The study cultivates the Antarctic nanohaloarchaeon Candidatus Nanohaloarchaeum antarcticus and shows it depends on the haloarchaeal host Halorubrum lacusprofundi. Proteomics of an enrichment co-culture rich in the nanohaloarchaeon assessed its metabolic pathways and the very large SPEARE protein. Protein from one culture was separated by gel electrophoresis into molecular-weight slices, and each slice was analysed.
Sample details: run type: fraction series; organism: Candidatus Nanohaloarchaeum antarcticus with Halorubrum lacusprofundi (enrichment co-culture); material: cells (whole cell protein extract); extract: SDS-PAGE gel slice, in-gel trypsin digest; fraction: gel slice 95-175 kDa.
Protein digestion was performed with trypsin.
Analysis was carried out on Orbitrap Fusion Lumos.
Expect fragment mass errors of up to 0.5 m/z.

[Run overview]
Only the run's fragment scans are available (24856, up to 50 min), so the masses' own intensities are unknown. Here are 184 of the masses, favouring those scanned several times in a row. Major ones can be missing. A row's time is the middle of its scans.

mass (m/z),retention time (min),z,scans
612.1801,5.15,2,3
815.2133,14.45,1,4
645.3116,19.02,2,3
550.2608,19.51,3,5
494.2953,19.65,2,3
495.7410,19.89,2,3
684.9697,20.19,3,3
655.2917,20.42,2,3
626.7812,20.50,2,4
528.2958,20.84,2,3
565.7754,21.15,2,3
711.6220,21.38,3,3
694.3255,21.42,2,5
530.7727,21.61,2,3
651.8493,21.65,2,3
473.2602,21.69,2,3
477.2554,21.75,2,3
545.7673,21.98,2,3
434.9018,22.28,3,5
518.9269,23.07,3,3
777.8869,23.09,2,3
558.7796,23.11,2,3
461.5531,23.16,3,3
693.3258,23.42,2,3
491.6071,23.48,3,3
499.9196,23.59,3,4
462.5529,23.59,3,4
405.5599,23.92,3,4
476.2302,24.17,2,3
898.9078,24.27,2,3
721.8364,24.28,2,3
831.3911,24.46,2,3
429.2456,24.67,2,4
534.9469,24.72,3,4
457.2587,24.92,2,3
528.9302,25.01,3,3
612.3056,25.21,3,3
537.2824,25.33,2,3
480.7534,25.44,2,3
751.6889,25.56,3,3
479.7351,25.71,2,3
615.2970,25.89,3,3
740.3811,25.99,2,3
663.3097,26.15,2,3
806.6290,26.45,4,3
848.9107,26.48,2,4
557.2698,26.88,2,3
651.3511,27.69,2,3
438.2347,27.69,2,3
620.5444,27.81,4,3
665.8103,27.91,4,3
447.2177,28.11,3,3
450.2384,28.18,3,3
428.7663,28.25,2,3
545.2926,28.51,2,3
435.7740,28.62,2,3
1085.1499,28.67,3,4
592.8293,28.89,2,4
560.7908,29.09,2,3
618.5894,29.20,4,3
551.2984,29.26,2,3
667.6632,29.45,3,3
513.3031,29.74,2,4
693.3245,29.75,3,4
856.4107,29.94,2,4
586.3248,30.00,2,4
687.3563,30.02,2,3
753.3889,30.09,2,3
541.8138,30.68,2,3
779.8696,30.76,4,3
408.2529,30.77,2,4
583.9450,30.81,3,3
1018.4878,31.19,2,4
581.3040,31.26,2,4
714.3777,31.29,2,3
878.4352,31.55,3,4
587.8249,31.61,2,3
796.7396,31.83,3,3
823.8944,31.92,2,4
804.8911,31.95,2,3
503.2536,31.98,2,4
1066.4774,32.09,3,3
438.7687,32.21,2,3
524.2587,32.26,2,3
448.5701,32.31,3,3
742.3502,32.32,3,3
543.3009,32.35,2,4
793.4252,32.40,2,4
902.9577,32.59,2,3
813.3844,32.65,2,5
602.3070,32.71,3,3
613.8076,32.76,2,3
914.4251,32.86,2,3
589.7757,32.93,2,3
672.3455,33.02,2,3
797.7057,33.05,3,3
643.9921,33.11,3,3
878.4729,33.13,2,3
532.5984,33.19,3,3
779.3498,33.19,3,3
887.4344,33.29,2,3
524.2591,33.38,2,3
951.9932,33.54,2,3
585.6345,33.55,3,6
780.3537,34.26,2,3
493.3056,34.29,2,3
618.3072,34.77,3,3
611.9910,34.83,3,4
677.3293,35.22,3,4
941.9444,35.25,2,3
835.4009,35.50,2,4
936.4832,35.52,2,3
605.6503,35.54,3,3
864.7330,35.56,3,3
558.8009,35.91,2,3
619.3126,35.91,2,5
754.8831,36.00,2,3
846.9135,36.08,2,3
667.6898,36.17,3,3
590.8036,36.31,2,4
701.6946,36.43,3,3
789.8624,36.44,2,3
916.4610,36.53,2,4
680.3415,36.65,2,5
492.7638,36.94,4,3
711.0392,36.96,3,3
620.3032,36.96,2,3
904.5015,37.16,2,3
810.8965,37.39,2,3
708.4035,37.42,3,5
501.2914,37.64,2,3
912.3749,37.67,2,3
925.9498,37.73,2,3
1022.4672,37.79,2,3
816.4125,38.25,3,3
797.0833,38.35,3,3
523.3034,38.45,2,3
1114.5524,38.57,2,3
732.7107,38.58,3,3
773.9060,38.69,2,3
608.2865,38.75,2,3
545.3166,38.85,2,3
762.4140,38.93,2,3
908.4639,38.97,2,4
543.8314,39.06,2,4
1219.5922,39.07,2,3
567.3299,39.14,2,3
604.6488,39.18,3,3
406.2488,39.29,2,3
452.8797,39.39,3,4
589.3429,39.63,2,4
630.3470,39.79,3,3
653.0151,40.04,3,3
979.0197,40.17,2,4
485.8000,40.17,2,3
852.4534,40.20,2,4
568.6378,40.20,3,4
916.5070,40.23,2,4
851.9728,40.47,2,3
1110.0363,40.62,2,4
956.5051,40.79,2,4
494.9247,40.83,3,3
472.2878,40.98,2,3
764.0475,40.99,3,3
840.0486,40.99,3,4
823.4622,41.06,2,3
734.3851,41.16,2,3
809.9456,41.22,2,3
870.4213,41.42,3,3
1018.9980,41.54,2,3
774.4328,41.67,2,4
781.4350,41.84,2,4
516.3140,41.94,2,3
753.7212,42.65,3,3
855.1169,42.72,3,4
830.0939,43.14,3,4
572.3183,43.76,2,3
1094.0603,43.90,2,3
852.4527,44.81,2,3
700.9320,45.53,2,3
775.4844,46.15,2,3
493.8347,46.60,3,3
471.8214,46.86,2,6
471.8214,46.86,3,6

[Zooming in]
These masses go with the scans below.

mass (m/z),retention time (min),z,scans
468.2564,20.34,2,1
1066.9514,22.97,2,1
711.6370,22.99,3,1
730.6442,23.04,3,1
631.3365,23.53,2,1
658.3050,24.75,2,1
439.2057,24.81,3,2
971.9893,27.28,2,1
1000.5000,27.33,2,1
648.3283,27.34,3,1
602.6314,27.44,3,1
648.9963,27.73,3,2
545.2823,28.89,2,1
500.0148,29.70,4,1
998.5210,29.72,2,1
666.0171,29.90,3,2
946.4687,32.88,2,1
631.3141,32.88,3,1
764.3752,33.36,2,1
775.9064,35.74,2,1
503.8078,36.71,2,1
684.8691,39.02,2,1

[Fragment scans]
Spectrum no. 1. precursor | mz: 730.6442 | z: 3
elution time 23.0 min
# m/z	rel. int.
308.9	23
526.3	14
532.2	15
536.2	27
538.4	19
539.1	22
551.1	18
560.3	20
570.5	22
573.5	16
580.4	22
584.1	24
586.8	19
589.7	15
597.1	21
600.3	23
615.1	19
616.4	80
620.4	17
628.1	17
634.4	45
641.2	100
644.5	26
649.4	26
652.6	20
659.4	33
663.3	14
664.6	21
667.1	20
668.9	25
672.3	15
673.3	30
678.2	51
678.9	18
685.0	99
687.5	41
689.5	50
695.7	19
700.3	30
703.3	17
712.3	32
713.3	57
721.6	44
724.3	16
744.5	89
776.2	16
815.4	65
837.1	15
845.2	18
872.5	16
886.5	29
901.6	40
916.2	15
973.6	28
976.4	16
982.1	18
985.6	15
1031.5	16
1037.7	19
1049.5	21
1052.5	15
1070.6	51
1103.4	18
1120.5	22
Candidate: [Carbamidomethyl]-GDDGSAESSADAPSAAGAPESAGR
Certainty: long shot, 35%
Could also be: GDD[Carbamidomethyl]GSAESSADAPSAAGAPESAGR [long shot, 15%]; GD[Carbamidomethyl]DGSAESSADAPSAAGAPESAGR [long shot, 15%]; GDDGSAE[Carbamidomethyl]SSADAPSAAGAPESAGR [long shot, 5%]
Fragment assignments, taking the likeliest candidate:
y6²⁺ 308.9
y12²⁺ 536.2
b6 560.3
b13-H2O²⁺ 600.3
y6 616.4
y15²⁺ 664.6
y7 687.5
y8 744.5
y9 815.4
y10 886.5
y11 973.6
b11-H2O 1031.5
b11 1049.5
y12 1070.6
b12 1120.5

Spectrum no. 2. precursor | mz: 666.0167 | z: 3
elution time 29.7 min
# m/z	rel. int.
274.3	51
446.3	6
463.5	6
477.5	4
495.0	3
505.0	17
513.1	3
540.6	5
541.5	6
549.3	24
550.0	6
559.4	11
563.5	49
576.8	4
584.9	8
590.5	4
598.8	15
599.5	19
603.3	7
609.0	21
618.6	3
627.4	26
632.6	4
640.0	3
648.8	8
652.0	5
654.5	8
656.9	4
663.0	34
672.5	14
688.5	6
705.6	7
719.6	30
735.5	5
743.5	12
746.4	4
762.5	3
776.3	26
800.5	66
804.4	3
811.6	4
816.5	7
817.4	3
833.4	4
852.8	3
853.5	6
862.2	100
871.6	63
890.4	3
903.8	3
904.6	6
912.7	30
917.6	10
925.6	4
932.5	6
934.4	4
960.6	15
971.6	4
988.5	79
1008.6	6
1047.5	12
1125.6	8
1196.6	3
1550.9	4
Candidate: TAPFRDATGAHAGALLGDVR
Certainty: near certain, 99%
Fragment assignments:
y2 274.3
y4 446.3
b10²⁺ 495.0
y10²⁺ 505.0
y11²⁺ 540.6
y5 559.4
b11²⁺ 563.5
b12²⁺ 598.8
y18³⁺ 609.0
b13²⁺ 627.4
b14²⁺ 663.0
y6 672.5
b6 688.5
b15²⁺ 719.6
y7 743.5
b16²⁺ 776.3
y8 800.5
b18²⁺ 862.2
y9 871.6
y18²⁺ 912.7
b9 917.6
a10 960.6
b10 988.5
y10 1008.6
b11 1125.6
b12 1196.6
b16 1550.9

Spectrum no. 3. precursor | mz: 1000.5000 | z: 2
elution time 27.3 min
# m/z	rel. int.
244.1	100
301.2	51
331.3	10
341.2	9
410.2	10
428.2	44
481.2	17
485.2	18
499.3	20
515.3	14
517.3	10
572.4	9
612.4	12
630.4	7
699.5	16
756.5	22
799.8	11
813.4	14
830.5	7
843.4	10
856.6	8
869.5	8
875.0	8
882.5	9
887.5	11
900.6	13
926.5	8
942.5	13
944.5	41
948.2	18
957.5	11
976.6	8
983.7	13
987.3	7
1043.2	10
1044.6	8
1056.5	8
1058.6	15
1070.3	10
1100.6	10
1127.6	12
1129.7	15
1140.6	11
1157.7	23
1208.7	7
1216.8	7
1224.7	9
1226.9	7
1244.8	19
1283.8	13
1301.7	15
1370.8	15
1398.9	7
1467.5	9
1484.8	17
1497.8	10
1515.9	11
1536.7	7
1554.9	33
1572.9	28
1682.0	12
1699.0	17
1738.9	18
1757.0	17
Candidate: SITGSALKE[Carbamidomethyl]GGVSGPSSPSPQ
Certainty: toss-up, 60%
Could also be: SITGSALK[Carbamidomethyl]EGGVSGPSSPSPQ [long shot, 10%]
Fragment assignments, taking the likeliest candidate:
y2 244.1
y3 331.3
b4-H2O 341.2
y4-H2O 410.2
y4 428.2
b6-H2O 499.3
y5 515.3
b6 517.3
b7-H2O 612.4
b7 630.4
y7 699.5
y8 756.5
y9 843.4
y19²⁺ 900.6
b9-H2O 926.5
y10 942.5
b9 944.5
y20-H2O²⁺ 948.2
b10-H2O 983.7
y12 1056.5
b11 1058.6
a12 1129.7
b12 1157.7
a13 1216.8
y13-H2O 1224.7
b13-H2O 1226.9
b13 1244.8
b14-H2O 1283.8
b14 1301.7
y14 1370.8
b15 1398.9
y16-H2O 1536.7
y16 1554.9
b17 1572.9
y18-NH3 1682.0
y18 1699.0
b19-H2O 1738.9
b19 1757.0

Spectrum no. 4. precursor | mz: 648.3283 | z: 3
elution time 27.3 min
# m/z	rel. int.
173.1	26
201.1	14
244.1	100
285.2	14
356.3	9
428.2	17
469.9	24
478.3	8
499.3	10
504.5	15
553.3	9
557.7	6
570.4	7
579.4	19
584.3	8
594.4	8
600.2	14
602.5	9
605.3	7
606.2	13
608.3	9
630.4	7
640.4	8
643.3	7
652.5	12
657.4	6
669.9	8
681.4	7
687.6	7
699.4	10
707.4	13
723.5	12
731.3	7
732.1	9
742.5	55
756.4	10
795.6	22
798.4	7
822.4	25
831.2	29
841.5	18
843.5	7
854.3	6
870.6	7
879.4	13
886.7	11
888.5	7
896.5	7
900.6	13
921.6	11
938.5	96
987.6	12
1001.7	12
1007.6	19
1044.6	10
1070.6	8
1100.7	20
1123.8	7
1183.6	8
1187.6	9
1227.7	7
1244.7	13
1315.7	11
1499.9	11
Candidate: SITGSALKEGGVSGPSSPSPQ
Certainty: very likely, 90%
Fragment assignments:
a2 173.1
b2 201.1
y2 244.1
y4 428.2
b6-H2O 499.3
b13²⁺ 594.4
y6 602.5
b7 630.4
y14²⁺ 657.4
y7-H2O 681.4
y7 699.4
y8 756.4
b19-H2O²⁺ 841.5
y9 843.5
b9-NH3 870.6
b11 1001.7
b12 1100.7
b13 1187.6
b14-NH3 1227.7
b14 1244.7

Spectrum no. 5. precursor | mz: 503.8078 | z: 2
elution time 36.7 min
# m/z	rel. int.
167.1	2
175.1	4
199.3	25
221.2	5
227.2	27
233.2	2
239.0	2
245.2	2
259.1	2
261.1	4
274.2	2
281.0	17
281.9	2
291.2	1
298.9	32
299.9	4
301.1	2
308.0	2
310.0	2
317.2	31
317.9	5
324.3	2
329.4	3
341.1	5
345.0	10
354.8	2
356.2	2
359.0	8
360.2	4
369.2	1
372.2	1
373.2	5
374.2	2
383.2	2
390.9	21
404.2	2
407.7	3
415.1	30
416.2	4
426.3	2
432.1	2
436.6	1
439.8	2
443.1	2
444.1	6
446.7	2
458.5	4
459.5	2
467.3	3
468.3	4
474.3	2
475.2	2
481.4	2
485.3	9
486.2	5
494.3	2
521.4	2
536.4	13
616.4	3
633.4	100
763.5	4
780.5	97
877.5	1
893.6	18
Candidate: ILFPYVVR
Certainty: near certain, 99%
Fragment assignments:
y1 175.1
a2 199.3
b2 227.2
y5²⁺ 317.2
y3 373.2
y6²⁺ 390.9
y4 536.4
y5 633.4
y6-NH3 763.5
y6 780.5
y7 893.6

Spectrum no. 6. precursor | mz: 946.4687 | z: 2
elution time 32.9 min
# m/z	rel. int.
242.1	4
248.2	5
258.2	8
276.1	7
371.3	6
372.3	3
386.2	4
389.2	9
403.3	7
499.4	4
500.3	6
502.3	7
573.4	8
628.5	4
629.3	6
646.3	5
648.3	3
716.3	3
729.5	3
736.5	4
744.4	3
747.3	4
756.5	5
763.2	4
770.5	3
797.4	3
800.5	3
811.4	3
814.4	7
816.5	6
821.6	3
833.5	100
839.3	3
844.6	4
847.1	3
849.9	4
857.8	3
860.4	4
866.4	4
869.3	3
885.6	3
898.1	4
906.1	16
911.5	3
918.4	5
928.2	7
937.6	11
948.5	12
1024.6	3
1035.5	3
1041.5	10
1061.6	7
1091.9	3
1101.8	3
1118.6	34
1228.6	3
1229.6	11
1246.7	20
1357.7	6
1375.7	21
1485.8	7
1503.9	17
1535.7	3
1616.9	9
Candidate: QFLQEQGLDPYAVNNR
Certainty: near certain, 99%
Fragment assignments:
a2 248.2
b2-H2O 258.2
b2 276.1
b3-H2O 371.3
y3-NH3 386.2
b3 389.2
y3 403.3
b4-H2O 499.4
b4-NH3 500.3
y4 502.3
y5 573.4
b5-H2O 628.5
b5-NH3 629.3
b5 646.3
y6 736.5
b6-H2O 756.5
b7-NH3 814.4
y7-NH3 816.5
y7 833.5
parent-H2O²⁺ 937.6
y8 948.5
b9-H2O 1041.5
y9 1061.6
y10 1118.6
y11-H2O 1228.6
y11-NH3 1229.6
y11 1246.7
y12-H2O 1357.7
y12 1375.7
y13-H2O 1485.8
y13 1503.9
y14 1616.9

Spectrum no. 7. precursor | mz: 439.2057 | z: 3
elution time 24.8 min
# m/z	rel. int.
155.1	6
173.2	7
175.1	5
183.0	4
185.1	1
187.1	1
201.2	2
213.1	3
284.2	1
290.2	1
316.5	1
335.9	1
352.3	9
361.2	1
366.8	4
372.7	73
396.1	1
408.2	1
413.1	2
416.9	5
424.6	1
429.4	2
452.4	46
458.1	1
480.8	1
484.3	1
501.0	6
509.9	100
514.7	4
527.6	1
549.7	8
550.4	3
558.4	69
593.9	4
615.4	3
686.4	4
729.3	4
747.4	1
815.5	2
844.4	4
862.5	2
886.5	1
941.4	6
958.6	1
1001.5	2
Candidate: EAPDAEAWRDR
Certainty: near certain, 99%
Fragment assignments:
a2 173.2
y1 175.1
b2-H2O 183.0
y5²⁺ 352.3
y9³⁺ 372.7
y6²⁺ 416.9
y7²⁺ 452.4
y8²⁺ 509.9
y9²⁺ 558.4
y10²⁺ 593.9
y4-NH3 615.4
y5-NH3 686.4

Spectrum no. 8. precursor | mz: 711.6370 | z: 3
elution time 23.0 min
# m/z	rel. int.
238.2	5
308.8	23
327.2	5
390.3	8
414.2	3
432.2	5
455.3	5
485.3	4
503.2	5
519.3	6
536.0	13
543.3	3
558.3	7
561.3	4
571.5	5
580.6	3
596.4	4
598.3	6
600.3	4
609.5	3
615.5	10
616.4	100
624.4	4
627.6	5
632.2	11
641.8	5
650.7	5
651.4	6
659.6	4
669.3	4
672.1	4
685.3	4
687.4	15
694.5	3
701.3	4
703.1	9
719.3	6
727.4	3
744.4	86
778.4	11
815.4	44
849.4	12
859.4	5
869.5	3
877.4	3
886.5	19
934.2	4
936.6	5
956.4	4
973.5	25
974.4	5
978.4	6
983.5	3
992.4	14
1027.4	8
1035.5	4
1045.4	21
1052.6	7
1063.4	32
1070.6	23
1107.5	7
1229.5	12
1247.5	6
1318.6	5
Candidate: GDDGSAESSADAPSAAGAPESAGR
Certainty: near certain, 99%
Fragment assignments:
y6²⁺ 308.8
b4-H2O 327.2
y4 390.3
b5-H2O 414.2
b5 432.2
b6-H2O 485.3
b6 503.2
y5 519.3
y12²⁺ 536.0
y13²⁺ 571.5
y6-H2O 598.3
b14-H2O²⁺ 615.5
y6 616.4
b14²⁺ 624.4
b7 632.2
y7-H2O 669.3
y7 687.4
b8-H2O 701.3
b8 719.3
y8-NH3 727.4
y8 744.4
a9 778.4
y9 815.4
a10 849.4
b10-H2O 859.4
y10-NH3 869.5
b10 877.4
y10 886.5
y11 973.5
b11 992.4
b12-H2O 1045.4
y12-H2O 1052.6
b12 1063.4
y12 1070.6
b14-H2O 1229.5
b14 1247.5
b15 1318.6

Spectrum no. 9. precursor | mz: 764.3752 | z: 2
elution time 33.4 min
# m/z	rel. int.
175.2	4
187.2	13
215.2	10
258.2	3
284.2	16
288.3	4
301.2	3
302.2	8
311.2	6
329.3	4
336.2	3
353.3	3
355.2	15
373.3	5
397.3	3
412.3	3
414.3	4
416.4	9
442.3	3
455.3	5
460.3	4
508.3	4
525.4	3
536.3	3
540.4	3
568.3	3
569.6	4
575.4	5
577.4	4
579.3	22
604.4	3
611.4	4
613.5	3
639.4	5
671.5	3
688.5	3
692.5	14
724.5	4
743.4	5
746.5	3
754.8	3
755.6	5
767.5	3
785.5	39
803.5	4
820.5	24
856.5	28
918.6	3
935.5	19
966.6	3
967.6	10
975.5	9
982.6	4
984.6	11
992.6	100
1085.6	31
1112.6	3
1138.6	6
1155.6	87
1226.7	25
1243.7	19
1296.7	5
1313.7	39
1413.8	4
Candidate: DVSAYGDQLYQLR
Certainty: near certain, 99%
Fragment assignments:
y1 175.2
a2 187.2
b2 215.2
b3-H2O 284.2
y2 288.3
b3 302.2
b4-H2O 355.2
b4 373.3
y3 416.4
a5 508.3
b5 536.3
b6-H2O 575.4
y4 579.3
y5 692.5
parent-H2O²⁺ 755.6
y6-NH3 803.5
y6 820.5
y7 935.5
y8-NH3 975.5
y8 992.6
b10 1112.6
y9-NH3 1138.6
y9 1155.6
y10 1226.7
y11-NH3 1296.7
y11 1313.7

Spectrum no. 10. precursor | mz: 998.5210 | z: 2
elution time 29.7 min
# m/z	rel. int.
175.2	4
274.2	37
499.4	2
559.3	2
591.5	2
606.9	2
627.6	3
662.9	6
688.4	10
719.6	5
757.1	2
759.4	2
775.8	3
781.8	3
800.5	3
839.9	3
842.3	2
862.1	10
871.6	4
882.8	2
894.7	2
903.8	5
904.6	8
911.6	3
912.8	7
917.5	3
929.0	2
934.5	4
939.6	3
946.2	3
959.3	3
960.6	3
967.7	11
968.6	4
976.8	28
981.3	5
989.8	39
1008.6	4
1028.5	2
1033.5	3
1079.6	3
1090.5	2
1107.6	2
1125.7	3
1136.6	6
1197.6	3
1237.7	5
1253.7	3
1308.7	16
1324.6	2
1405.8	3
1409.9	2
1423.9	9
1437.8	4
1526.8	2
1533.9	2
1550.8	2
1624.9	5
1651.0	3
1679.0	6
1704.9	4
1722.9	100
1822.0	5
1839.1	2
The same neutral mass as scan 2, at another charge and at about the same time. The peaks in common include scan 2's b11, b16, b18²⁺, y2, y5, y8, y9 and y10.
Candidate: TAPFRDATGAHAGALLGDVR
Certainty: near certain, 99%
Fragment assignments:
y1 175.2
y2 274.2
y5 559.3
b6 688.4
b7 759.4
y8 800.5
b8-H2O 842.3
b18²⁺ 862.1
y9 871.6
b9 917.5
a10 960.6
parent-H2O²⁺ 989.8
y10 1008.6
y11 1079.6
b11-H2O 1107.6
b11 1125.7
y12 1136.6
y13 1237.7
b13 1253.7
y14 1308.7
b14 1324.6
y15-H2O 1405.8
a15 1409.9
y15 1423.9
b15 1437.8
b16-NH3 1533.9
b16 1550.8
b18-H2O 1704.9
b18 1722.9
b19 1822.0

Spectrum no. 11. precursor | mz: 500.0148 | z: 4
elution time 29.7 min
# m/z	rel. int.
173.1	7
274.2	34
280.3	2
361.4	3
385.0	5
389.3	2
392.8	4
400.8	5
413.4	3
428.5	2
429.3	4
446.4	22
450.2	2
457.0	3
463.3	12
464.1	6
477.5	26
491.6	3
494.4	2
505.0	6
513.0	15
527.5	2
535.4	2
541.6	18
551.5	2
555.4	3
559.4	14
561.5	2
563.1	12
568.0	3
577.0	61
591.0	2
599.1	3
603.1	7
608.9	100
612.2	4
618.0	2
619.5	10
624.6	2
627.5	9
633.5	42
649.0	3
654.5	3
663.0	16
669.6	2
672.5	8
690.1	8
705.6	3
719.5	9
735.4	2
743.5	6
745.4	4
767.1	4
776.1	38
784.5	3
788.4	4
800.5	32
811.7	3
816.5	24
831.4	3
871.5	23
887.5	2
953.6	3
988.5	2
Candidate: TAPFRDATGAHAGALLGDVR isolated at M+1
Certainty: near certain, 99%
Fragment assignments:
b2 173.1
y2 274.2
y3 389.3
y8²⁺ 400.8
y4-NH3 429.3
y4 446.4
y10²⁺ 505.0
y5 559.4
b11²⁺ 563.1
b12²⁺ 599.1
y18³⁺ 608.9
y13²⁺ 619.5
b13²⁺ 627.5
b14²⁺ 663.0
y6 672.5
b15²⁺ 719.5
y7 743.5
b16²⁺ 776.1
y8 800.5
y9 871.5
b10 988.5

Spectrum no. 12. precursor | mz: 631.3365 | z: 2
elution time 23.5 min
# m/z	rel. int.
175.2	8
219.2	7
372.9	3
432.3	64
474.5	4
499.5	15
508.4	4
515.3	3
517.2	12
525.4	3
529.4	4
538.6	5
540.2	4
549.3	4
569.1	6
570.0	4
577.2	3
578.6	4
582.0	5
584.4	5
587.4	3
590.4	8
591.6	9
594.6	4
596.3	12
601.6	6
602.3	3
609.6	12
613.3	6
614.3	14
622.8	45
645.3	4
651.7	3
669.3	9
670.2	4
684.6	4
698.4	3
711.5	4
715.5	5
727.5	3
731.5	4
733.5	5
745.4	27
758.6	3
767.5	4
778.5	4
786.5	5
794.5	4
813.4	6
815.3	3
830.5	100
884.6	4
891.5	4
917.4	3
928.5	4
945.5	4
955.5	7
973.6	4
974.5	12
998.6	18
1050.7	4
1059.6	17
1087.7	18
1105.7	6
Candidate: FVNRPTDSGLR
Certainty: near certain, 99%
Fragment assignments:
y1 175.2
a2 219.2
y4 432.3
y9-H2O²⁺ 499.5
b4 517.2
y5-H2O 529.4
b5-H2O 596.3
b5 614.3
parent-H2O²⁺ 622.8
b6-NH3 698.4
b6 715.5
y7 745.4
b7-NH3 813.4
b7 830.5
y8-NH3 884.6
b8 917.4
b9 974.5
y9-NH3 998.6
a10 1059.6
b10 1087.7

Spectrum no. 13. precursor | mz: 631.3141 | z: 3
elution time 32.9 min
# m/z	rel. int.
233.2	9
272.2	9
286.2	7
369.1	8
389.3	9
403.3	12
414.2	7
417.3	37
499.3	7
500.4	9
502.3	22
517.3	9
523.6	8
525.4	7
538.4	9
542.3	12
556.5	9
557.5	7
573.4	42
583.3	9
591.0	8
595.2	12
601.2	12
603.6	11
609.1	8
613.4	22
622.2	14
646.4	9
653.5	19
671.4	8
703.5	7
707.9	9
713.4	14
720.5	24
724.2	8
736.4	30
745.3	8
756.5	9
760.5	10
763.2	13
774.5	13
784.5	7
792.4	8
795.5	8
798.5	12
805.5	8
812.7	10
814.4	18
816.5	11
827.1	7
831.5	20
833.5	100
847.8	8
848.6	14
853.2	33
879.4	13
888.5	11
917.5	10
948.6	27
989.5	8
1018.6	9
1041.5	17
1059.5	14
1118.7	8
Same neutral mass as scan 6, at another charge and at about the same time. Shared peaks include that scan's b5, y3, y4, y5, y6, y7, y8 and y10.
Candidate: QFLQEQGLDPYAVNNR
Certainty: near certain, 99%
Fragment assignments:
y2-NH3 272.2
b3 389.3
y3 403.3
y7²⁺ 417.3
b4-H2O 499.3
y4 502.3
b4 517.3
y5 573.4
b5 646.4
y6 736.4
b13²⁺ 745.3
b6 774.5
b7-NH3 814.4
y7-NH3 816.5
b7 831.5
y7 833.5
y8 948.6
b9-H2O 1041.5
b9 1059.5
y10 1118.7

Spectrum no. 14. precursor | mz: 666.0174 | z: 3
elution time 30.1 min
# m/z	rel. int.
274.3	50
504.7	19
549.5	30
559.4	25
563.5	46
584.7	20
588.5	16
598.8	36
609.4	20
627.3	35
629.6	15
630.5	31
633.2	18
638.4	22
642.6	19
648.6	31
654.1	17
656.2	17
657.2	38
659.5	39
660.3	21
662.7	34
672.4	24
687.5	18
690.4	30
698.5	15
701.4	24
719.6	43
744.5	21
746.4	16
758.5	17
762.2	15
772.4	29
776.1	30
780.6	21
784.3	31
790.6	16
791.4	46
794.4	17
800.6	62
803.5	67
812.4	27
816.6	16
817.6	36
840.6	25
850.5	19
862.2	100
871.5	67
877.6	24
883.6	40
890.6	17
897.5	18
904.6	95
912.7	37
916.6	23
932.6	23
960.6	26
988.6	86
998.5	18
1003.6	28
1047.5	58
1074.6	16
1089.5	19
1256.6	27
The same precursor as scan 2 and at about the same time. Recurring here: that scan's b18²⁺, y2, y5, y6, y8, y9, y10²⁺ and y18²⁺.
Candidate: TAPFRDATGAHAGALLGDVR
Certainty: near certain, 99%
Fragment assignments:
y2 274.3
y10²⁺ 504.7
y5 559.4
b11²⁺ 563.5
b12²⁺ 598.8
b13²⁺ 627.3
b14-H2O²⁺ 654.1
b14²⁺ 662.7
y6 672.4
b15²⁺ 719.6
b16²⁺ 776.1
y16²⁺ 790.6
y8 800.6
b18²⁺ 862.2
y9 871.5
y18²⁺ 912.7
b10 988.6

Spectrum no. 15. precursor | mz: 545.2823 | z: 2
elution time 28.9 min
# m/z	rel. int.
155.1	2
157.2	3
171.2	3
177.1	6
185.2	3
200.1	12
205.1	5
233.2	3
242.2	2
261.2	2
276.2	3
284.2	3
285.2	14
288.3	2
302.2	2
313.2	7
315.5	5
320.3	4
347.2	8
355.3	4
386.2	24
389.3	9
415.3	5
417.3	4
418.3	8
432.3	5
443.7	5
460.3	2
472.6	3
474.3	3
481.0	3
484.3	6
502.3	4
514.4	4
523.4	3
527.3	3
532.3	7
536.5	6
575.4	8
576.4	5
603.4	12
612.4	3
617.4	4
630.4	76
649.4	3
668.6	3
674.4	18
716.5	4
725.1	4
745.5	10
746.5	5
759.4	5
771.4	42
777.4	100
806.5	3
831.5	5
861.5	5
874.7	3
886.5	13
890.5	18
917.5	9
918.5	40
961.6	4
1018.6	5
Candidate: AGAIFPDAAEK
Certainty: near certain, 99%
Fragment assignments:
b3 200.1
y2 276.2
a4 285.2
b4 313.2
y3 347.2
y7²⁺ 389.3
y4 418.3
a5 432.3
b5 460.3
y6-H2O 612.4
y6 630.4
y7-H2O 759.4
y7 777.4
y8 890.5
y9 961.6
y10 1018.6

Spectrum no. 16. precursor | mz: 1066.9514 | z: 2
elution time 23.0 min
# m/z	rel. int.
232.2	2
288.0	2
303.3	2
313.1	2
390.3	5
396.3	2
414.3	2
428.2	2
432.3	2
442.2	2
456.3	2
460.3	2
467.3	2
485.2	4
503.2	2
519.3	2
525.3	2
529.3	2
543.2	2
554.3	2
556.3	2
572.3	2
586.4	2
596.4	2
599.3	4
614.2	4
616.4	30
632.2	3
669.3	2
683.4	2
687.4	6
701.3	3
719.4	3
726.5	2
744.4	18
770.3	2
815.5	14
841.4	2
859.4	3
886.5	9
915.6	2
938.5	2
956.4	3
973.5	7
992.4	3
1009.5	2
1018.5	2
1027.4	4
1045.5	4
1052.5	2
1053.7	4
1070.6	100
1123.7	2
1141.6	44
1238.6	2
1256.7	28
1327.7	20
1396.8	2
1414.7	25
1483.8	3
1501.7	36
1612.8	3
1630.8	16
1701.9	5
Same neutral mass as scan 8, at another charge and at about the same time. Recurring here: scan 8's y5, y6, y7, y8, y9, y10, y11 and y12.
Candidate: GDDGSAESSADAPSAAGAPESAGR
Certainty: near certain, 99%
Fragment assignments:
y2 232.2
y3 303.3
y4 390.3
b5-H2O 414.3
b5 432.3
b6-H2O 485.2
b6 503.2
y5 519.3
y6-NH3 599.3
b7-H2O 614.2
y6 616.4
b7 632.2
y7 687.4
b8-H2O 701.3
b8 719.4
y8-H2O 726.5
y8 744.4
y9 815.5
b10-H2O 859.4
y10 886.5
y11-NH3 956.4
y11 973.5
b11 992.4
b12-H2O 1045.5
y12-H2O 1052.5
y12-NH3 1053.7
y12 1070.6
y13 1141.6
y14-H2O 1238.6
y14 1256.7
y15 1327.7
y16 1414.7
y17-H2O 1483.8
y17 1501.7
y18-H2O 1612.8
y18 1630.8
y19 1701.9

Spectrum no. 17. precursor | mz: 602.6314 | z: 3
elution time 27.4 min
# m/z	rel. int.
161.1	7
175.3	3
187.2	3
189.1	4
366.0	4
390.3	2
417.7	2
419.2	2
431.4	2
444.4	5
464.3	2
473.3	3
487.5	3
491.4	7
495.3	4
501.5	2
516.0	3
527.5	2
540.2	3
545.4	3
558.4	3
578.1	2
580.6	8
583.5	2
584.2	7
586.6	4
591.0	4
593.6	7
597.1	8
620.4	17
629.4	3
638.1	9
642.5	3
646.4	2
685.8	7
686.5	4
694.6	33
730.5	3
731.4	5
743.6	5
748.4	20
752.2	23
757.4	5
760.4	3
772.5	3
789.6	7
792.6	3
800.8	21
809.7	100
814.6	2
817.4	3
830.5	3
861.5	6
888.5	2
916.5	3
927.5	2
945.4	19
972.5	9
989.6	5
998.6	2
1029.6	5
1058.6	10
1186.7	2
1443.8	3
Candidate: GMDDIREQIQETSKR
Certainty: near certain, 99%
Fragment assignments:
a2 161.1
y1 175.3
b2 189.1
y3 390.3
b4 419.2
y7²⁺ 431.4
y4 491.4
y8²⁺ 495.3
parent-H2O³⁺ 597.1
y5 620.4
y10²⁺ 638.1
y11²⁺ 694.6
y6-H2O 730.5
y6-NH3 731.4
y6 748.4
y12²⁺ 752.2
y13-H2O²⁺ or y13-NH3²⁺ 800.8
y13²⁺ 809.7
b7 817.4
y7 861.5
b8-H2O 927.5
b8 945.4
y8-NH3 972.5
y8 989.6
b9 1058.6
b10 1186.7

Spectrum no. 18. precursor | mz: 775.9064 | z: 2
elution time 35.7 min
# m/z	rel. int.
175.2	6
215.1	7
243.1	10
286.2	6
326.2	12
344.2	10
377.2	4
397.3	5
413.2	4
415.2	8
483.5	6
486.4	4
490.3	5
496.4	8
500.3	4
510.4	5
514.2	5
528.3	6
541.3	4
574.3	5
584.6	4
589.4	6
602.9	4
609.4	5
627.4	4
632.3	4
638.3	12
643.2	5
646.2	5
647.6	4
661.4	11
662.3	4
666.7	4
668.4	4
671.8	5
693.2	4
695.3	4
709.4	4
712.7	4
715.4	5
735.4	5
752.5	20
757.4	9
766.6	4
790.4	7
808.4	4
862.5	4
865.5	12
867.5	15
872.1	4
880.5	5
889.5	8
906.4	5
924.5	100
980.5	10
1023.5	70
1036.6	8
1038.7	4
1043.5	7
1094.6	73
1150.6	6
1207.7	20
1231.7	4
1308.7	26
Candidate: LETLAVGDYVLSDR
Certainty: near certain, 99%
Fragment assignments:
y1 175.2
a2 215.1
b2 243.1
b3-H2O 326.2
b3 344.2
y3 377.2
y4 490.3
a5 500.3
b5-H2O 510.4
b5 528.3
y5 589.4
b6-H2O 609.4
b6 627.4
y6-NH3 735.4
y6 752.5
y7 867.5
y8 924.5
y9 1023.5
b10-H2O 1043.5
y10 1094.6
y11 1207.7
y12 1308.7

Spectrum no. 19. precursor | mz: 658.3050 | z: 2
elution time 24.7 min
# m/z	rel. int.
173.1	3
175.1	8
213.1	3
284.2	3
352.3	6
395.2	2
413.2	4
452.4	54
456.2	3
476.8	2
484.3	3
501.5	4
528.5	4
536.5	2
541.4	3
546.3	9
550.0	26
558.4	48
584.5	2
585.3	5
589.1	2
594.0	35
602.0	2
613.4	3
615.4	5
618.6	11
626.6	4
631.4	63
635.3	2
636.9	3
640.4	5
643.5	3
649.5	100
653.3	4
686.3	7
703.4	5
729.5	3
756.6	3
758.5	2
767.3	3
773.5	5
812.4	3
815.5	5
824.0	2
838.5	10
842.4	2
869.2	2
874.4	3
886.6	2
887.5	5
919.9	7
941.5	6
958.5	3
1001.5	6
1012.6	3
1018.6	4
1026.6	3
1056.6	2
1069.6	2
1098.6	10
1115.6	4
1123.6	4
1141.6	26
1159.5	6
Same neutral mass as scan 7, in a different charge state and at about the same time. Recurring here: scan 7's y1, y7²⁺, y9²⁺ and y10²⁺.
Candidate: EAPDAEAWRDR
Certainty: near certain, 99%
Fragment assignments:
a2 173.1
y1 175.1
b4-H2O 395.2
b4 413.2
y7²⁺ 452.4
b5 484.3
y9²⁺ 558.4
y10²⁺ 594.0
b6 613.4
y4-NH3 615.4
parent-H2O²⁺ 649.5
y5-NH3 686.3
y5 703.4
y6-NH3 815.5
a8 842.4
y8-NH3 1001.5
y8 1018.6
b9 1026.6
y9-NH3 1098.6
y9 1115.6
b10-H2O 1123.6
b10 1141.6

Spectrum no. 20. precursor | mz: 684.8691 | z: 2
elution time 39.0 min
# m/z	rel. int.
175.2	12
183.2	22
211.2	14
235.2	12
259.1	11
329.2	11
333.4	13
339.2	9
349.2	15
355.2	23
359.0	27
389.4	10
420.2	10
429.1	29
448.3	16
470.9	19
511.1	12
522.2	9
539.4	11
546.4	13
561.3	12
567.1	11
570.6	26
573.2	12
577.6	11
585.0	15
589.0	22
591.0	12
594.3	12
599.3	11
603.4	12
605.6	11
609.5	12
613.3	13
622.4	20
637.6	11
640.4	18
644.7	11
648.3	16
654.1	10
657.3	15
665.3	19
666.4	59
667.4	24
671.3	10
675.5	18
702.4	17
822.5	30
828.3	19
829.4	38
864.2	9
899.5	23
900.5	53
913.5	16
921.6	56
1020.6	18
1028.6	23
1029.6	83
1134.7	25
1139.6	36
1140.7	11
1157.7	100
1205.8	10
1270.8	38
Candidate: YANVVTQFLWK
Certainty: near certain, 99%
Fragment assignments:
b2 235.2
y2 333.4
b3 349.2
a4 420.2
b4 448.3
y8²⁺ 511.1
y10²⁺ 603.4
b6 648.3
y6 822.5
y7 921.6
y8 1020.6
y9 1134.7
y10 1205.8

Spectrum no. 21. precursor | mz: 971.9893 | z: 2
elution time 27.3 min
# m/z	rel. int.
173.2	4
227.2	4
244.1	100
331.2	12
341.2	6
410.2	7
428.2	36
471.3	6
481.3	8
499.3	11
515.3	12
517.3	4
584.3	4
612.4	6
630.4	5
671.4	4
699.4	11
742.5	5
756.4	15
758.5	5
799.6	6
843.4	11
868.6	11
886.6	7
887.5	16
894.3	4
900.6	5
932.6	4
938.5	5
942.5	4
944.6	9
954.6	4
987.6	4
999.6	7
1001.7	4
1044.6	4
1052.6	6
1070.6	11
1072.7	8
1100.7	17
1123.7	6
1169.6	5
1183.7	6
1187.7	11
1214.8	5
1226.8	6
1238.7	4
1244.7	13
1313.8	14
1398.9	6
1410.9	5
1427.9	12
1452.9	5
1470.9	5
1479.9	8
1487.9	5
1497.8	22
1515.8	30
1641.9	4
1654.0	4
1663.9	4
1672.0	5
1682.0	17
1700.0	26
Same neutral mass as scan 4, in a different charge state and at about the same time. Shared peaks include scan 4's b12, b13, b14, y2, y4, y7, y8 and y9.
Candidate: SITGSALKEGGVSGPSSPSPQ
Certainty: near certain, 99%
Fragment assignments:
a2 173.2
y2-NH3 227.2
y2 244.1
y3 331.2
b4-H2O 341.2
y4-H2O 410.2
y4 428.2
b6-H2O 499.3
y5 515.3
b6 517.3
y6-H2O 584.3
b7-H2O 612.4
b7 630.4
b15²⁺ 671.4
y7 699.4
y8 756.4
b8 758.5
y9 843.4
b9 887.5
y10 942.5
b10 944.6
y11 999.6
b11 1001.7
a12 1072.7
b12 1100.7
b13-H2O 1169.6
b13 1187.7
b14-H2O 1226.8
b14 1244.7
y14 1313.8
b16-H2O 1410.9
y16-H2O 1479.9
a17 1487.9
y16 1497.8
b17 1515.8
y18 1641.9
a19 1672.0
b19-H2O 1682.0
b19 1700.0

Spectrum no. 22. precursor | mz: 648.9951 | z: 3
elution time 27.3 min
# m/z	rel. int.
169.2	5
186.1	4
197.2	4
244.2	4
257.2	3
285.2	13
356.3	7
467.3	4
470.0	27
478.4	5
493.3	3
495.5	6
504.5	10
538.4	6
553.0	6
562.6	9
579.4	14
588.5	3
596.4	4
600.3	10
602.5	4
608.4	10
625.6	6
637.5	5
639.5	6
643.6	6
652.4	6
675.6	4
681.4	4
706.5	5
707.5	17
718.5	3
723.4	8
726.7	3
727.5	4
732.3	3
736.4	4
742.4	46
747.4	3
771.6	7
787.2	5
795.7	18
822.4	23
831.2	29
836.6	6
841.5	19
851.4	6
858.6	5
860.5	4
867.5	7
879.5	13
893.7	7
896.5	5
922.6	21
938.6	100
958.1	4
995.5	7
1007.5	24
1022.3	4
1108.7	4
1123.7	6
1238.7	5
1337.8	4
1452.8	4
Candidate: FHAHDVDGKPVYTGVFR
Certainty: near certain, 99%
Fragment assignments:
a2 257.2
b2 285.2
b3 356.3
y8²⁺ 470.0
y4 478.4
b4 493.3
b9²⁺ 504.5
b10²⁺ 553.0
y10²⁺ 562.6
y5 579.4
y16³⁺ 600.3
b11²⁺ 602.5
b5 608.4
b6 707.5
y6 742.4
y14²⁺ 795.7
b7 822.4
y15²⁺ 831.2
y7 841.5
b8 879.5
y8 938.6
b9 1007.5
y10 1123.7
y11 1238.7
y12 1337.8
y13 1452.8

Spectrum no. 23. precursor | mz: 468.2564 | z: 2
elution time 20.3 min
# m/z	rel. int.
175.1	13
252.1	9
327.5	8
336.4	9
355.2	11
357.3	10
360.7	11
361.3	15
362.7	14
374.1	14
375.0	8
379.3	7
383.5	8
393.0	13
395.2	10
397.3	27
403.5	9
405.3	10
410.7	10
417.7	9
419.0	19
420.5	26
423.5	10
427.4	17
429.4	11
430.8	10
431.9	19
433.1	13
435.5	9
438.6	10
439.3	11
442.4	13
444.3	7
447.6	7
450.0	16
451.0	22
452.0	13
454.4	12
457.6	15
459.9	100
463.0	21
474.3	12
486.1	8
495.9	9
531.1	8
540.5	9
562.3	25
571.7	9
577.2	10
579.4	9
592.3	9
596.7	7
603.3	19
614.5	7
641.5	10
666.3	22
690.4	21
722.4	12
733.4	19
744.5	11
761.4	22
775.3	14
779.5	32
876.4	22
Candidate: RLYEQAR
Certainty: near certain, 99%
Fragment assignments:
y1 175.1
b2-H2O or y4²⁺ 252.1
y3 374.1
a3 405.3
b4 562.3
y5 666.3
b5 690.4
b6 761.4
y6 779.5

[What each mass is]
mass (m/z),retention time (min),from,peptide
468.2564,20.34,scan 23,RLYEQAR
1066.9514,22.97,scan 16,GDDGSAESSADAPSAAGAPESAGR
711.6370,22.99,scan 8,GDDGSAESSADAPSAAGAPESAGR
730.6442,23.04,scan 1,[Carbamidomethyl]-GDDGSAESSADAPSAAGAPESAGR (only a guess)
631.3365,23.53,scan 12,FVNRPTDSGLR
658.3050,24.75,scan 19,EAPDAEAWRDR
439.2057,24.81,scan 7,EAPDAEAWRDR
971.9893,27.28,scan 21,SITGSALKEGGVSGPSSPSPQ
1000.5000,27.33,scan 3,SITGSALKE[Carbamidomethyl]GGVSGPSSPSPQ (uncertain)
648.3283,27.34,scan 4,SITGSALKEGGVSGPSSPSPQ
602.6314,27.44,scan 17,GMDDIREQIQETSKR
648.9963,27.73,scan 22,FHAHDVDGKPVYTGVFR
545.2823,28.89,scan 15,AGAIFPDAAEK
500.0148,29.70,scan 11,TAPFRDATGAHAGALLGDVR isolated at M+1
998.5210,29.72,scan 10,TAPFRDATGAHAGALLGDVR
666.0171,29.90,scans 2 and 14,TAPFRDATGAHAGALLGDVR
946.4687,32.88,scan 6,QFLQEQGLDPYAVNNR
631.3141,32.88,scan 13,QFLQEQGLDPYAVNNR
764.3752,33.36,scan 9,DVSAYGDQLYQLR
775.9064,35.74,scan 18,LETLAVGDYVLSDR
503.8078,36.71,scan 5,ILFPYVVR
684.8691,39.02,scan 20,YANVVTQFLWK